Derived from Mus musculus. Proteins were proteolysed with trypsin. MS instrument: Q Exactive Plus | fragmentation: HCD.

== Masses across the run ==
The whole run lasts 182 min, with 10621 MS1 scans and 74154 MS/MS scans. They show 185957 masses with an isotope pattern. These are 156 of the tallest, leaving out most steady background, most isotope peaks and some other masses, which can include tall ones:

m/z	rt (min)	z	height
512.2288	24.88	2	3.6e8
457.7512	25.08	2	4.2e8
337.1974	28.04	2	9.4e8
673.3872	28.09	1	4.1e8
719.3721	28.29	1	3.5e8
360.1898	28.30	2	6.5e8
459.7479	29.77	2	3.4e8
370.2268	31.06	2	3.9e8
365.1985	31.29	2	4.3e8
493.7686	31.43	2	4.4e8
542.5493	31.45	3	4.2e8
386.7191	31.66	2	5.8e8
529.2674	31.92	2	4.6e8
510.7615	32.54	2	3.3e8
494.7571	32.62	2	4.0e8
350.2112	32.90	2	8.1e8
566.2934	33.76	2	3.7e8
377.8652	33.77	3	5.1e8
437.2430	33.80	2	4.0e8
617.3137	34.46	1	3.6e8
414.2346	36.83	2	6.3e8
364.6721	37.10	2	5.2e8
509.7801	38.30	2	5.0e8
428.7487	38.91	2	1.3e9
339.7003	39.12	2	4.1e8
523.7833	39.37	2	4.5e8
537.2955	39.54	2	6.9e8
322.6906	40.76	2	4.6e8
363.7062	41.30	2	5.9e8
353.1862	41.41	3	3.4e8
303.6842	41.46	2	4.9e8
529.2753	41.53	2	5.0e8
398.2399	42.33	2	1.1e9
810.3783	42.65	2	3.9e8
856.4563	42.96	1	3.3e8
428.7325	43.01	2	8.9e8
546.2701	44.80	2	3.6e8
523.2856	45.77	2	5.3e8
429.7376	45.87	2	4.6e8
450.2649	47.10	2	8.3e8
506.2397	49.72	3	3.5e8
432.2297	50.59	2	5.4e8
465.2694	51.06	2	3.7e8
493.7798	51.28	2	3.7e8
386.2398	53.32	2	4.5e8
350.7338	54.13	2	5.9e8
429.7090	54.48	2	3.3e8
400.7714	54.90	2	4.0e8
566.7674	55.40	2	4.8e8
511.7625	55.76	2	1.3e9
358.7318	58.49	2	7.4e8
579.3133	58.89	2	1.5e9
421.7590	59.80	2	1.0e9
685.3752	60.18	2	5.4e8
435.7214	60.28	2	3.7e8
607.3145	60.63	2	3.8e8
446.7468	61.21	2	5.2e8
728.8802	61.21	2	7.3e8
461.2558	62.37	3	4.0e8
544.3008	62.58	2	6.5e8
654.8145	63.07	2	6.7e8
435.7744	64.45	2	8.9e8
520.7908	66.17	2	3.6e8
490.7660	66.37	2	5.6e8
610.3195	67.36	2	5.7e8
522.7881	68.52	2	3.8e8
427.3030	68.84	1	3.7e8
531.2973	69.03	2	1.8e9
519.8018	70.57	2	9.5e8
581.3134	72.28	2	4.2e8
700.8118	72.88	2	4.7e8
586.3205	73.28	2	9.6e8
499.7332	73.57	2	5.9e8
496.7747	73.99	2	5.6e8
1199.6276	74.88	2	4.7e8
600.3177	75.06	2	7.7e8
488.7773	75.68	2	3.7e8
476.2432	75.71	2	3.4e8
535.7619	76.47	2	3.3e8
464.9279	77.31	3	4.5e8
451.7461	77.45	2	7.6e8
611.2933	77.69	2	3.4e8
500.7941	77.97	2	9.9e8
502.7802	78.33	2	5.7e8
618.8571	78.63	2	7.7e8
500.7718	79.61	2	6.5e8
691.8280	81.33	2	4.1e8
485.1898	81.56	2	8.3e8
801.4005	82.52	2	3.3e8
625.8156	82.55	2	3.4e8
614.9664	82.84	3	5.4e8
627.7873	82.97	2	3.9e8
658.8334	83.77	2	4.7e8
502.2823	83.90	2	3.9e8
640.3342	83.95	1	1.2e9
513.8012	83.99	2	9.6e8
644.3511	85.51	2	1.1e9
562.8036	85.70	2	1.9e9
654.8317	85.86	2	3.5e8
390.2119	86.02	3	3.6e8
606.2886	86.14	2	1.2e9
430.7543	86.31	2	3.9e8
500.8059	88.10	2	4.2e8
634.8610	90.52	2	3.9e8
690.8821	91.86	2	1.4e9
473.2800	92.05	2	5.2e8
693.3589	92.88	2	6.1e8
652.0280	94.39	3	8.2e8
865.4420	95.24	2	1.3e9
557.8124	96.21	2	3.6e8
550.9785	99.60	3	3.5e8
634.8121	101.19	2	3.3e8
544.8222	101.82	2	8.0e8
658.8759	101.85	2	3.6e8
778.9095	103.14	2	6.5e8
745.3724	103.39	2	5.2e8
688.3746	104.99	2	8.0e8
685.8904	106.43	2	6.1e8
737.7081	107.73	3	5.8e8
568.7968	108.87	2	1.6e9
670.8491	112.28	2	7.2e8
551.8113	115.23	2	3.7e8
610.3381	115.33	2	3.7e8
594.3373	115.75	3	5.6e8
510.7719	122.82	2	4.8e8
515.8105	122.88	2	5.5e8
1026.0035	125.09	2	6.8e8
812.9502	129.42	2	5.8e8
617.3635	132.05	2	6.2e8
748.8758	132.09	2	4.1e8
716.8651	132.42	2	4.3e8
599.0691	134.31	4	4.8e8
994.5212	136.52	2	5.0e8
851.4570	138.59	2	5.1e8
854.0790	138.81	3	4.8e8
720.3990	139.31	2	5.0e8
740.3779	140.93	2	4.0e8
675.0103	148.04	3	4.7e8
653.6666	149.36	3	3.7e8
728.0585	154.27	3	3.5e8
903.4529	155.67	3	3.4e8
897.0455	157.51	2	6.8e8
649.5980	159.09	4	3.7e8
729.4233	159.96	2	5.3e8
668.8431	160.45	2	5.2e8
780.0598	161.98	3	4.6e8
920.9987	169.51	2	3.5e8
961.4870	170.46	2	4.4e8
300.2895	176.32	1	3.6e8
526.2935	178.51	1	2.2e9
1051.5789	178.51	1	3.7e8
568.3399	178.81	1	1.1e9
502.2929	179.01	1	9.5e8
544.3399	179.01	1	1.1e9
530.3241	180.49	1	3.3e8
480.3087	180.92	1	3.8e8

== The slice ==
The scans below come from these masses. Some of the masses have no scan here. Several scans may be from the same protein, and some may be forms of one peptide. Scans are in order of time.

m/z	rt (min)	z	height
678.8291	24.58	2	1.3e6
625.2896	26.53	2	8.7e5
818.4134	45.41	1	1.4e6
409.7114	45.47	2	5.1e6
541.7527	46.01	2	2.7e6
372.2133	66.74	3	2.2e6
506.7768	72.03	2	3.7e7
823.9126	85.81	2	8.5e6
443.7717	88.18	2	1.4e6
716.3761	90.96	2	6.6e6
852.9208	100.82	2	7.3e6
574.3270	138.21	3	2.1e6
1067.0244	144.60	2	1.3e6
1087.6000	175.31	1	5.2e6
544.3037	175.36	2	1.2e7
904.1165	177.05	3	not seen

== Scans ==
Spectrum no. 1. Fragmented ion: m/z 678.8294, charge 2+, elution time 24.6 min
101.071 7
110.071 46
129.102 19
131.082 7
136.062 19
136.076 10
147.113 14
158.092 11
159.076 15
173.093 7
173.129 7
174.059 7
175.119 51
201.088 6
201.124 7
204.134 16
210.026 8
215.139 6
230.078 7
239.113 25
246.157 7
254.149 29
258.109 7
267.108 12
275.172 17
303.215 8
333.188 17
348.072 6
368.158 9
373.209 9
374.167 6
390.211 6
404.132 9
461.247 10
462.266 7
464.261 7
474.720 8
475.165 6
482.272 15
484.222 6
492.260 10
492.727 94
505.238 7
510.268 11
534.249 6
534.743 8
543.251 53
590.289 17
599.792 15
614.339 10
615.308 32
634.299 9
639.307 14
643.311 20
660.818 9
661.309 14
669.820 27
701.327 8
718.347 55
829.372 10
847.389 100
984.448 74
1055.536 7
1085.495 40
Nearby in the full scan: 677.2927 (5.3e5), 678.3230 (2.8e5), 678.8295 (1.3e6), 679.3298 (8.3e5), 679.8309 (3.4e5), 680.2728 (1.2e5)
Suggested sequence: ASLTHEQQ(deam)QSAR - very likely, 85% or ASLTHEQQQ(deam)SAR - long shot, 10%
The peaks do not settle the modification site.
Labelled peaks for the leading candidate:
* 175.119 = y1
* 246.157 = y2
* 333.188 = y3
* 461.247 = y4
* 590.289 = y5
* 718.347 = y6
* 847.389 = y7
* 984.448 = y8
* 492.727 = y8++
* 1085.495 = y9
* 543.251 = y9++
* 599.792 = y10++
* 643.311 = y11++
* 159.076 = b2
* 373.209 = b4
* 510.268 = b5
* 639.307 = b6
* 158.092 = y1-NH3
* 701.327 = y6-NH3
* 829.372 = y7-H2O
* 534.249 = y9-H2O++
* 534.743 = y9-NH3++
* 634.299 = y11-H2O++
* 254.149 = b3-H2O
* 492.260 = b5-H2O
* 131.082 = a2
* 482.272 = a5
* 669.820 = prec-H2O++
* 173.129 = internal SL-CO
* 201.124 = internal SL
* 215.139 = internal LT
* 239.113 = internal TH
* 258.109 = internal EQ
* 267.108 = internal HE
* 368.158 = internal THE
* 101.071 = immonium Q
* 110.071 = immonium H

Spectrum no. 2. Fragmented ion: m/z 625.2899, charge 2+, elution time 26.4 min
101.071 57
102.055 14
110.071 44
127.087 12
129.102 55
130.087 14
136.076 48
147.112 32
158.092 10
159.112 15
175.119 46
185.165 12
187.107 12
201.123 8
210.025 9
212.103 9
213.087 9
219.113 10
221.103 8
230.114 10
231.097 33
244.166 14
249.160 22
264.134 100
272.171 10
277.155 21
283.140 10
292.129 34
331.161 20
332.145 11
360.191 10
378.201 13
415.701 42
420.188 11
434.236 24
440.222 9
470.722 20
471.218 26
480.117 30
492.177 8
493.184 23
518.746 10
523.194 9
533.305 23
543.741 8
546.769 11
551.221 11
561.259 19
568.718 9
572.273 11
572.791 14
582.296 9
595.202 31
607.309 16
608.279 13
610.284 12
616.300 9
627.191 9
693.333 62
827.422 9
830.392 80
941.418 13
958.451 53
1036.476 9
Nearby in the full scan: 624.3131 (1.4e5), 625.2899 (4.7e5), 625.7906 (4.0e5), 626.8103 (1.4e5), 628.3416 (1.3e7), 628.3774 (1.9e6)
Suggested sequence: (cam)-AYQHC(cam)VSTAR - very likely, 85%
Labelled peaks:
* 175.119 = y1
* 434.236 = y4
* 533.305 = y5
* 693.333 = y6
* 830.392 = y7
* 415.701 = y7++
* 958.451 = y8
* 561.259 = y9++
* 292.129 = b2
* 420.188 = b3
* 158.092 = y1-NH3
* 941.418 = y8-NH3
* 470.722 = y8-H2O++
* 471.218 = y8-NH3++
* 101.071 = a1
* 264.134 = a2
* 159.112 = internal VS-CO
* 187.107 = internal VS
* 110.071 = immonium H
* 136.076 = immonium Y

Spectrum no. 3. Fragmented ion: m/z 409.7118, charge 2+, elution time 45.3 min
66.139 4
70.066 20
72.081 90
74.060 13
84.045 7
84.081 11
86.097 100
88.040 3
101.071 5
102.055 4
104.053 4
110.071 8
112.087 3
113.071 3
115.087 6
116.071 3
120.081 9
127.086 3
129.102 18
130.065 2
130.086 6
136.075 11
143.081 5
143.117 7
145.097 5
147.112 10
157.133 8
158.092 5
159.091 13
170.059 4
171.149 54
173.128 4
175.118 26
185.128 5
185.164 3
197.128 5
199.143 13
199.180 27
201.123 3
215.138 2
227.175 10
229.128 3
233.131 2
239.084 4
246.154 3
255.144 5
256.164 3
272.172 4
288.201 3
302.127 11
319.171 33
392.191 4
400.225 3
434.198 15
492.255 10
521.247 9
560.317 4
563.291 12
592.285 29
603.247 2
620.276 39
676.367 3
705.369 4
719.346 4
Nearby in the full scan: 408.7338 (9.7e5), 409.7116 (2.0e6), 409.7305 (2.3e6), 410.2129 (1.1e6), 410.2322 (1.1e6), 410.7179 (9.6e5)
Suggested sequence: VVWN(deam)GSR - near certain, 99%
Labelled peaks:
* 175.118 = y1
* 319.171 = y3
* 434.198 = y4
* 620.276 = y5
* 719.346 = y6
* 199.143 = b2
* 158.092 = y1-NH3
* 603.247 = y5-NH3
* 302.127 = y5-NH3++
* 171.149 = a2
* 72.081 = immonium V
* 112.087 = immonium R-NH3
* 159.091 = immonium W

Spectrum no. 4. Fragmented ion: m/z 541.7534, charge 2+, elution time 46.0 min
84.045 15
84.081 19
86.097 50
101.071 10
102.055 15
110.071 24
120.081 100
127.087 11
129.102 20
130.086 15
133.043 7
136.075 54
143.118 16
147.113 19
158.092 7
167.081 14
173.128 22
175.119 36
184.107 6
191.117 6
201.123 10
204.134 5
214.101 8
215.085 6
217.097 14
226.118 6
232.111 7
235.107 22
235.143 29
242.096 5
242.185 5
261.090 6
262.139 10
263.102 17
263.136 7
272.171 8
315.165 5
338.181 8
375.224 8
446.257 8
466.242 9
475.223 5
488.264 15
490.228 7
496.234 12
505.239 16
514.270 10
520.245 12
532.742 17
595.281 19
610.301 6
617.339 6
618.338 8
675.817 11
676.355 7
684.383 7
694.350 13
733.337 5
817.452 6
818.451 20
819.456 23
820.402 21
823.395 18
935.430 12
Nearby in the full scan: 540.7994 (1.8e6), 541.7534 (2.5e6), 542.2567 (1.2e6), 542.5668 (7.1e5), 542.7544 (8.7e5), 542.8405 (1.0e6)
Suggested sequence: FN(deam)GSTEALDK - near certain, 99%
Labelled peaks:
* 147.113 = y1
* 262.139 = y2
* 375.224 = y3
* 446.257 = y4
* 676.355 = y6
* 820.402 = y8
* 935.430 = y9
* 263.102 = b2
* 129.102 = y1-H2O
* 130.086 = y1-NH3
* 235.107 = a2
* 532.742 = prec-H2O++
* 84.045 = immonium E-H2O
* 84.081 = immonium K-NH3
* 86.097 = immonium L/I
* 102.055 = immonium E
* 120.081 = immonium F

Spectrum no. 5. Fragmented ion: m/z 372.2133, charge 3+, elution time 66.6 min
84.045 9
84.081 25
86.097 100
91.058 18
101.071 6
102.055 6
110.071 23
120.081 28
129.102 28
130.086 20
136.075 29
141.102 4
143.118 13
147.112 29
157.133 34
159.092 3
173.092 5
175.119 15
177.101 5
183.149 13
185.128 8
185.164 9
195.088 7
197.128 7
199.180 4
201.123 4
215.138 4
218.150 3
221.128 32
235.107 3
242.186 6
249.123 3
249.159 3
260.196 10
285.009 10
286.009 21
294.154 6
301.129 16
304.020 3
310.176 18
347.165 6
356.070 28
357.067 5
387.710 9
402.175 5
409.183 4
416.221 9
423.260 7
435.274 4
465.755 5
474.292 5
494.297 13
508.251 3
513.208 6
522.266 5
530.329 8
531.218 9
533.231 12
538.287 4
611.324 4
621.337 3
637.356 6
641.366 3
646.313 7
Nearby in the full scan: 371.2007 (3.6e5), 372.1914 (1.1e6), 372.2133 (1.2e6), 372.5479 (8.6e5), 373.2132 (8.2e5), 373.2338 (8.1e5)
Suggested sequence: AIVGHVDLYK - near certain, 99%
Labelled peaks:
* 147.112 = y1
* 310.176 = y2
* 423.260 = y3
* 538.287 = y4
* 637.356 = y5
* 387.710 = y6++
* 416.221 = y7++
* 465.755 = y8++
* 185.128 = b2
* 129.102 = y1-H2O
* 130.086 = y1-NH3
* 157.133 = a2
* 294.154 = internal VGH
* 409.183 = internal GHVD
* 84.081 = immonium K-NH3
* 86.097 = immonium L/I
* 110.071 = immonium H
* 136.075 = immonium Y

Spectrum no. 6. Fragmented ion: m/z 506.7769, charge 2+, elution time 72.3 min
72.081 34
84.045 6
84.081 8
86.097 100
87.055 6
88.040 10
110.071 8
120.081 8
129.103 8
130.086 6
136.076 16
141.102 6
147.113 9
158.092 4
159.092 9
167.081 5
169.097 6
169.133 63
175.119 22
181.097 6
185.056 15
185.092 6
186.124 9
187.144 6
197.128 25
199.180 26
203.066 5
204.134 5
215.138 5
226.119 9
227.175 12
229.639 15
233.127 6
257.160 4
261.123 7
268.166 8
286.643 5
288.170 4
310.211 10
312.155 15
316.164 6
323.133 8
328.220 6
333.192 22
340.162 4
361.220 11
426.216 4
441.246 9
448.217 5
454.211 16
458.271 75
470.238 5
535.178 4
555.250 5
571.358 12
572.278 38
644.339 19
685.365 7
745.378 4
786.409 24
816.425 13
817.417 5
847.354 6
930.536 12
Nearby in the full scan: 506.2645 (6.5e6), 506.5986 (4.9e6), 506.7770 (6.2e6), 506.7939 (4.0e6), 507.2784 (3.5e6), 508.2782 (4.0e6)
Suggested sequence: PVATPVDWK - near certain, 99%
Labelled peaks:
* 147.113 = y1
* 333.192 = y2
* 448.217 = y3
* 644.339 = y5
* 816.425 = y7
* 197.128 = b2
* 268.166 = b3
* 129.103 = y1-H2O
* 130.086 = y1-NH3
* 316.164 = y2-NH3
* 169.133 = a2
* 312.155 = internal PVD
* 72.081 = immonium V
* 84.081 = immonium K-NH3
* 88.040 = immonium D
* 159.092 = immonium W

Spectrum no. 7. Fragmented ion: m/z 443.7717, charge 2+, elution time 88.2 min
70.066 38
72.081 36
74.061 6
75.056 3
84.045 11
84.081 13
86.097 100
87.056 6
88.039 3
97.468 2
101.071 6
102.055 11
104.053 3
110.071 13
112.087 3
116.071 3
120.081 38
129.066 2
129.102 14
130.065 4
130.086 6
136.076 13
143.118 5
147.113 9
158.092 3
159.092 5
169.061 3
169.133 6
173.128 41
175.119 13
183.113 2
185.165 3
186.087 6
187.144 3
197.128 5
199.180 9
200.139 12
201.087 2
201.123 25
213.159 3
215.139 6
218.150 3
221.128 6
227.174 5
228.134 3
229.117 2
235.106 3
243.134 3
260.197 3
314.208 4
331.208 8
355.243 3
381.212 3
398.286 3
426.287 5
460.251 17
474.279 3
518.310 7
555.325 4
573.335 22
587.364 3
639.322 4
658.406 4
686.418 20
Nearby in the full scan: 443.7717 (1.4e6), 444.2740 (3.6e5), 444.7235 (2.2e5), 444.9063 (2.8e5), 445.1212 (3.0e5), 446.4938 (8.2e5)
Suggested sequence: SLLLEVGR - very likely, 95%
Labelled peaks:
* 175.119 = y1
* 331.208 = y3
* 460.251 = y4
* 573.335 = y5
* 686.418 = y6
* 201.123 = b2
* 314.208 = b3
* 158.092 = y1-NH3
* 555.325 = y5-H2O
* 183.113 = b2-H2O
* 173.128 = a2
* 199.180 = internal LL-CO
* 215.139 = internal LE-CO
* 227.174 = internal LL
* 229.117 = internal EV
* 243.134 = internal LE
* 72.081 = immonium V
* 84.045 = immonium E-H2O
* 86.097 = immonium L/I
* 102.055 = immonium E
* 112.087 = immonium R-NH3

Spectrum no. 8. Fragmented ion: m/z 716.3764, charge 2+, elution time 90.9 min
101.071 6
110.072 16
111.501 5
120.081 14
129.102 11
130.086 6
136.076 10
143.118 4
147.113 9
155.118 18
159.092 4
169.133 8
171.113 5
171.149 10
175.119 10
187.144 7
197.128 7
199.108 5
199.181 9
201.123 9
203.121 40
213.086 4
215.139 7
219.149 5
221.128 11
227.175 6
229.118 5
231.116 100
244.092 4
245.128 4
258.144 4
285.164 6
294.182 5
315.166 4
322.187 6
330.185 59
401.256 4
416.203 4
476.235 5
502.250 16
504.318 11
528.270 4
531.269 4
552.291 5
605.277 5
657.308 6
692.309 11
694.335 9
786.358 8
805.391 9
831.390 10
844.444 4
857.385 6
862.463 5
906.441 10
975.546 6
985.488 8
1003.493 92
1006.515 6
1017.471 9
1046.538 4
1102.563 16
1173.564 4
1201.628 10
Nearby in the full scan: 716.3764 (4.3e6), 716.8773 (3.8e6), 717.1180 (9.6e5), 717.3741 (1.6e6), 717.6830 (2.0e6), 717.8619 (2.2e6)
Suggested sequence: VMVVPTLSEEEAK - near certain, 99%
Labelled peaks:
* 147.113 = y1
* 476.235 = y4
* 605.277 = y5
* 692.309 = y6
* 805.391 = y7
* 906.441 = y8
* 1003.493 = y9
* 502.250 = y9++
* 1102.563 = y10
* 1201.628 = y11
* 231.116 = b2
* 330.185 = b3
* 129.102 = y1-H2O
* 130.086 = y1-NH3
* 201.123 = y2-NH3
* 985.488 = y9-H2O
* 203.121 = a2
* 169.133 = internal VP-CO
* 171.113 = internal PT-CO
* 187.144 = internal TL-CO
* 197.128 = internal VP
* 199.108 = internal PT
* 215.139 = internal TL
* 657.308 = internal PTLSEE

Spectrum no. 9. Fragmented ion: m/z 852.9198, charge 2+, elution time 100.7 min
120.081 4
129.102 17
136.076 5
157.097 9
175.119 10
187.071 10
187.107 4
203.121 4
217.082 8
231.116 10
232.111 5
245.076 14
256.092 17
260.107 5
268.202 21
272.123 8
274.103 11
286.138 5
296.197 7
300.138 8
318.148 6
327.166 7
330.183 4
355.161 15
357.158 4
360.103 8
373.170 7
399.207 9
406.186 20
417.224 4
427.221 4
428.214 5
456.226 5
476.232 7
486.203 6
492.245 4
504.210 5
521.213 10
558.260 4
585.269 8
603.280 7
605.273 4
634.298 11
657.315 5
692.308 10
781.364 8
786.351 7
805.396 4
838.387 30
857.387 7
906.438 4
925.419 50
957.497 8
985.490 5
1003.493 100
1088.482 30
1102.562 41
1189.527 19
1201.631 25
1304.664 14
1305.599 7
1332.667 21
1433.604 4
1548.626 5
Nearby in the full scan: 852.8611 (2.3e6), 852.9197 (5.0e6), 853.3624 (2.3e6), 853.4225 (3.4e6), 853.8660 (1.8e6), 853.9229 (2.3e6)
Relative to scan 8, this peptide measures about 273.09 Da heavier. Recurring here: scan 8's y4, y5, y6, y7, y8, y9, y10 and y11. Moved by the same mass: scan 8's b2 to 504.210 (b5 here), b3 to 603.280 (b6 here).
Suggested sequence: GESVMVVPTLSEEEAK - near certain, 99%
Labelled peaks:
* 476.232 = y4
* 605.273 = y5
* 692.308 = y6
* 805.396 = y7
* 906.438 = y8
* 1003.493 = y9
* 1102.562 = y10
* 1201.631 = y11
* 1332.667 = y12
* 187.071 = b2
* 274.103 = b3
* 373.170 = b4
* 504.210 = b5
* 603.280 = b6
* 129.102 = y1-H2O
* 985.490 = y9-H2O
* 256.092 = b3-H2O
* 355.161 = b4-H2O
* 486.203 = b5-H2O
* 585.269 = b6-H2O
* 187.107 = internal SV
* 203.121 = internal VM-CO
* 217.082 = internal ES
* 231.116 = internal VM
* 296.197 = internal VVP
* 300.138 = internal SVM-H2O
* 318.148 = internal SVM
* 330.183 = internal VMV

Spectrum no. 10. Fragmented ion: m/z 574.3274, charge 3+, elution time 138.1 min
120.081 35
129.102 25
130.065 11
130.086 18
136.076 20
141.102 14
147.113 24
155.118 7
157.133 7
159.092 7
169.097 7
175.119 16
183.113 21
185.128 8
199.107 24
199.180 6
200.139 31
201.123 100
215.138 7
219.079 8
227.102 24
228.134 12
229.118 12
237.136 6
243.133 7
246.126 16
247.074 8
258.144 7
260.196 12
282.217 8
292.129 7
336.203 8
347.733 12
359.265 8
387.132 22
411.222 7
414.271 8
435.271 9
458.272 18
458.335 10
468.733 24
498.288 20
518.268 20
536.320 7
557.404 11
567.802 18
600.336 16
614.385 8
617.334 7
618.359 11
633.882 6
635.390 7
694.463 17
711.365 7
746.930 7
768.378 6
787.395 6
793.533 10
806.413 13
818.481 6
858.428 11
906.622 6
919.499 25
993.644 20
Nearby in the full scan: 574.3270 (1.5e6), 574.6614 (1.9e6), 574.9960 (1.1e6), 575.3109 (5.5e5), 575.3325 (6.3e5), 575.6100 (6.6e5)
Suggested sequence: DLPEC(cam)ISLVHVVVLK - near certain, 99%
Labelled peaks:
* 147.113 = y1
* 260.196 = y2
* 359.265 = y3
* 458.335 = y4
* 557.404 = y5
* 694.463 = y6
* 347.733 = y6++
* 793.533 = y7
* 993.644 = y9
* 633.882 = y11++
* 746.930 = y13++
* 498.288 = y13+++
* 229.118 = b2
* 129.102 = y1-H2O
* 130.086 = y1-NH3
* 201.123 = a2
* 336.203 = internal VHV
* 387.132 = internal PEC(cam)
* 435.271 = internal VHVV

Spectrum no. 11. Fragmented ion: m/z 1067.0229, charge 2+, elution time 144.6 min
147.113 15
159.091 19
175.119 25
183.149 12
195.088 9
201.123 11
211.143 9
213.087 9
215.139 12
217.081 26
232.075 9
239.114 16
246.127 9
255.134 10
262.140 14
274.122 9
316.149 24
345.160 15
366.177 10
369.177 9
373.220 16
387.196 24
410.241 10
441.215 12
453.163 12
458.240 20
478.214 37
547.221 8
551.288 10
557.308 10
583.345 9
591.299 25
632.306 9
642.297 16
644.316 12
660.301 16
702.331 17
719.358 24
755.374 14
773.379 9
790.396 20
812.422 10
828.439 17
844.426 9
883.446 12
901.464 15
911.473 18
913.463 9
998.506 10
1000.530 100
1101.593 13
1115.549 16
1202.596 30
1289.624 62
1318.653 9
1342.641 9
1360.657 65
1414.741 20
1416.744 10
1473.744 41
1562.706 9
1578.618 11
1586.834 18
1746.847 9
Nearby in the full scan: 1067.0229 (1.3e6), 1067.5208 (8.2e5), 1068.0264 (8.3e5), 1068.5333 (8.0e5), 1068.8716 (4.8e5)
Suggested sequence: SEVAC(cam)LLASSDPLAQISEDK - near certain, 99%
Labelled peaks:
* 147.113 = y1
* 262.140 = y2
* 478.214 = y4
* 591.299 = y5
* 719.358 = y6
* 790.396 = y7
* 1000.530 = y9
* 1115.549 = y10
* 1202.596 = y11
* 1289.624 = y12
* 1360.657 = y13
* 1473.744 = y14
* 1586.834 = y15
* 1746.847 = y16
* 217.081 = b2
* 316.149 = b3
* 547.221 = b5
* 660.301 = b6
* 773.379 = b7
* 844.426 = b8
* 702.331 = y6-NH3
* 1342.641 = y13-H2O
* 369.177 = b4-H2O
* 642.297 = b6-H2O
* 755.374 = b7-H2O
* 632.306 = a6
* 183.149 = internal PL-CO
* 201.123 = internal IS
* 211.143 = internal PL
* 213.087 = internal DP
* 232.075 = internal AC(cam)
* 246.127 = internal C(cam)L-CO
* 274.122 = internal C(cam)L
* 345.160 = internal AC(cam)L
* 410.241 = internal PLAQ
* 458.240 = internal AC(cam)LL

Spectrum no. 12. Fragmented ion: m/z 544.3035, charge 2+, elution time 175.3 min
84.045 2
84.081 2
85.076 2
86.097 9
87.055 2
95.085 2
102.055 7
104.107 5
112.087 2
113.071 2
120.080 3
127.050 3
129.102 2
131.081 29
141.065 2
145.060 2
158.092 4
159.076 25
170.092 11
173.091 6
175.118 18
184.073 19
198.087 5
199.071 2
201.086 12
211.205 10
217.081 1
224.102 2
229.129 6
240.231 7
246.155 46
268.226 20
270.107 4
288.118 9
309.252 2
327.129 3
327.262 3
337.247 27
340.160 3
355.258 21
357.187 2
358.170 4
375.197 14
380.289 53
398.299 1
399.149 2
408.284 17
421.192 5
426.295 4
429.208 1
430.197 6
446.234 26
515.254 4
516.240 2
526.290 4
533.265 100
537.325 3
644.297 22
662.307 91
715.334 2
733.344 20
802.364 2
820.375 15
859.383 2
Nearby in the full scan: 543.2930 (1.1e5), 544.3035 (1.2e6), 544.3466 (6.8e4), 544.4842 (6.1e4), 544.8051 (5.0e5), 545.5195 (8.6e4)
Suggested sequence: (myr)-GSAESAEAR - very likely, 90%
Labelled peaks:
* 175.118 = y1
* 246.155 = y2
* 375.197 = y3
* 446.234 = y4
* 533.265 = y5
* 662.307 = y6
* 733.344 = y7
* 820.375 = y8
* 268.226 = b1
* 355.258 = b2
* 426.295 = b3
* 158.092 = y1-NH3
* 229.129 = y2-NH3
* 357.187 = y3-H2O
* 358.170 = y3-NH3
* 429.208 = y4-NH3
* 515.254 = y5-H2O
* 516.240 = y5-NH3
* 644.297 = y6-H2O
* 715.334 = y7-H2O
* 802.364 = y8-H2O
* 337.247 = b2-H2O
* 408.284 = b3-H2O
* 537.325 = b4-H2O
* 240.231 = a1
* 327.262 = a2
* 398.299 = a3
* 131.081 = internal SA-CO
* 141.065 = internal SA-H2O
* 159.076 = internal SA
* 173.091 = internal AE-CO
* 199.071 = internal ES-H2O
* 201.086 = internal AE
* 217.081 = internal ES
* 270.107 = internal SAE-H2O
* 288.118 = internal SAE
* 84.045 = immonium E-H2O
* 102.055 = immonium E
* 112.087 = immonium R-NH3

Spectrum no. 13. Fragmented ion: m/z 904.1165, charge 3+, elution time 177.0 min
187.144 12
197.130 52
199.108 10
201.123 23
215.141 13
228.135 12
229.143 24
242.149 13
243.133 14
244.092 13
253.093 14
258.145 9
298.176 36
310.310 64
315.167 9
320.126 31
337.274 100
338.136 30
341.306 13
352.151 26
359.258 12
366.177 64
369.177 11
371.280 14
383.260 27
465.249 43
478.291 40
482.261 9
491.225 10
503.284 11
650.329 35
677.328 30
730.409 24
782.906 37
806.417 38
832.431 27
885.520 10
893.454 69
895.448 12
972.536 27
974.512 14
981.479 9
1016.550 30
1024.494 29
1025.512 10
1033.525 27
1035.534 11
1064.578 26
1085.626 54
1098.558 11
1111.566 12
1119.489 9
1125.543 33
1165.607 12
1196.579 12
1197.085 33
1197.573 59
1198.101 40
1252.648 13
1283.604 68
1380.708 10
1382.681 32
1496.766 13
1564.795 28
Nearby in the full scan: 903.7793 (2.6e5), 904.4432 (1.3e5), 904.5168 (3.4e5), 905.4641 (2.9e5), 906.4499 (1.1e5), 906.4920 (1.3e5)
Suggested sequence: unknown

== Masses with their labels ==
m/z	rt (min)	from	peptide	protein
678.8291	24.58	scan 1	ASLTHEQQ(deam)QSAR (site uncertain)	Chchd6
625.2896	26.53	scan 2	(cam)-AYQHC(cam)VSTAR	Chchd6
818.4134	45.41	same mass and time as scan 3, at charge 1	VVWN(deam)GSR	Scn1b
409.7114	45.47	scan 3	VVWN(deam)GSR	Scn1b
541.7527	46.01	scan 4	FN(deam)GSTEALDK	Ppp1r9b
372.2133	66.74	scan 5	AIVGHVDLYK	Slc25a14
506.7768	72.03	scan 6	PVATPVDWK	Prdx6
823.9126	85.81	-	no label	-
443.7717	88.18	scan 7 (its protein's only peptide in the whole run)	SLLLEVGR	Slc25a26 (rests on one peptide)
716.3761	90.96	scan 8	VMVVPTLSEEEAK	Prdx6
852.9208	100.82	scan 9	GESVMVVPTLSEEEAK	Prdx6
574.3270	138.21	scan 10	DLPEC(cam)ISLVHVVVLK	Arhgef33
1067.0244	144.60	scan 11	SEVAC(cam)LLASSDPLAQISEDK	Mpi
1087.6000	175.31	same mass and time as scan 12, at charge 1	(myr)-GSAESAEAR	Chchd6
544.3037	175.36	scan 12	(myr)-GSAESAEAR	Chchd6
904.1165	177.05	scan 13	no label	-

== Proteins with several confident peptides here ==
- Scans 1, 2 and 12: 3 peptides of MICOS complex subunit Mic25 (Chchd6, Q91VN4). These scans cover residues 2-10, 163-174 and 262-271 of its 273 residues.
- Scans 6, 8 and 9: 3 peptides of Peroxiredoxin-6 (Prdx6, O08709). These scans cover residues 174-182 and 184-199 of its 224 residues.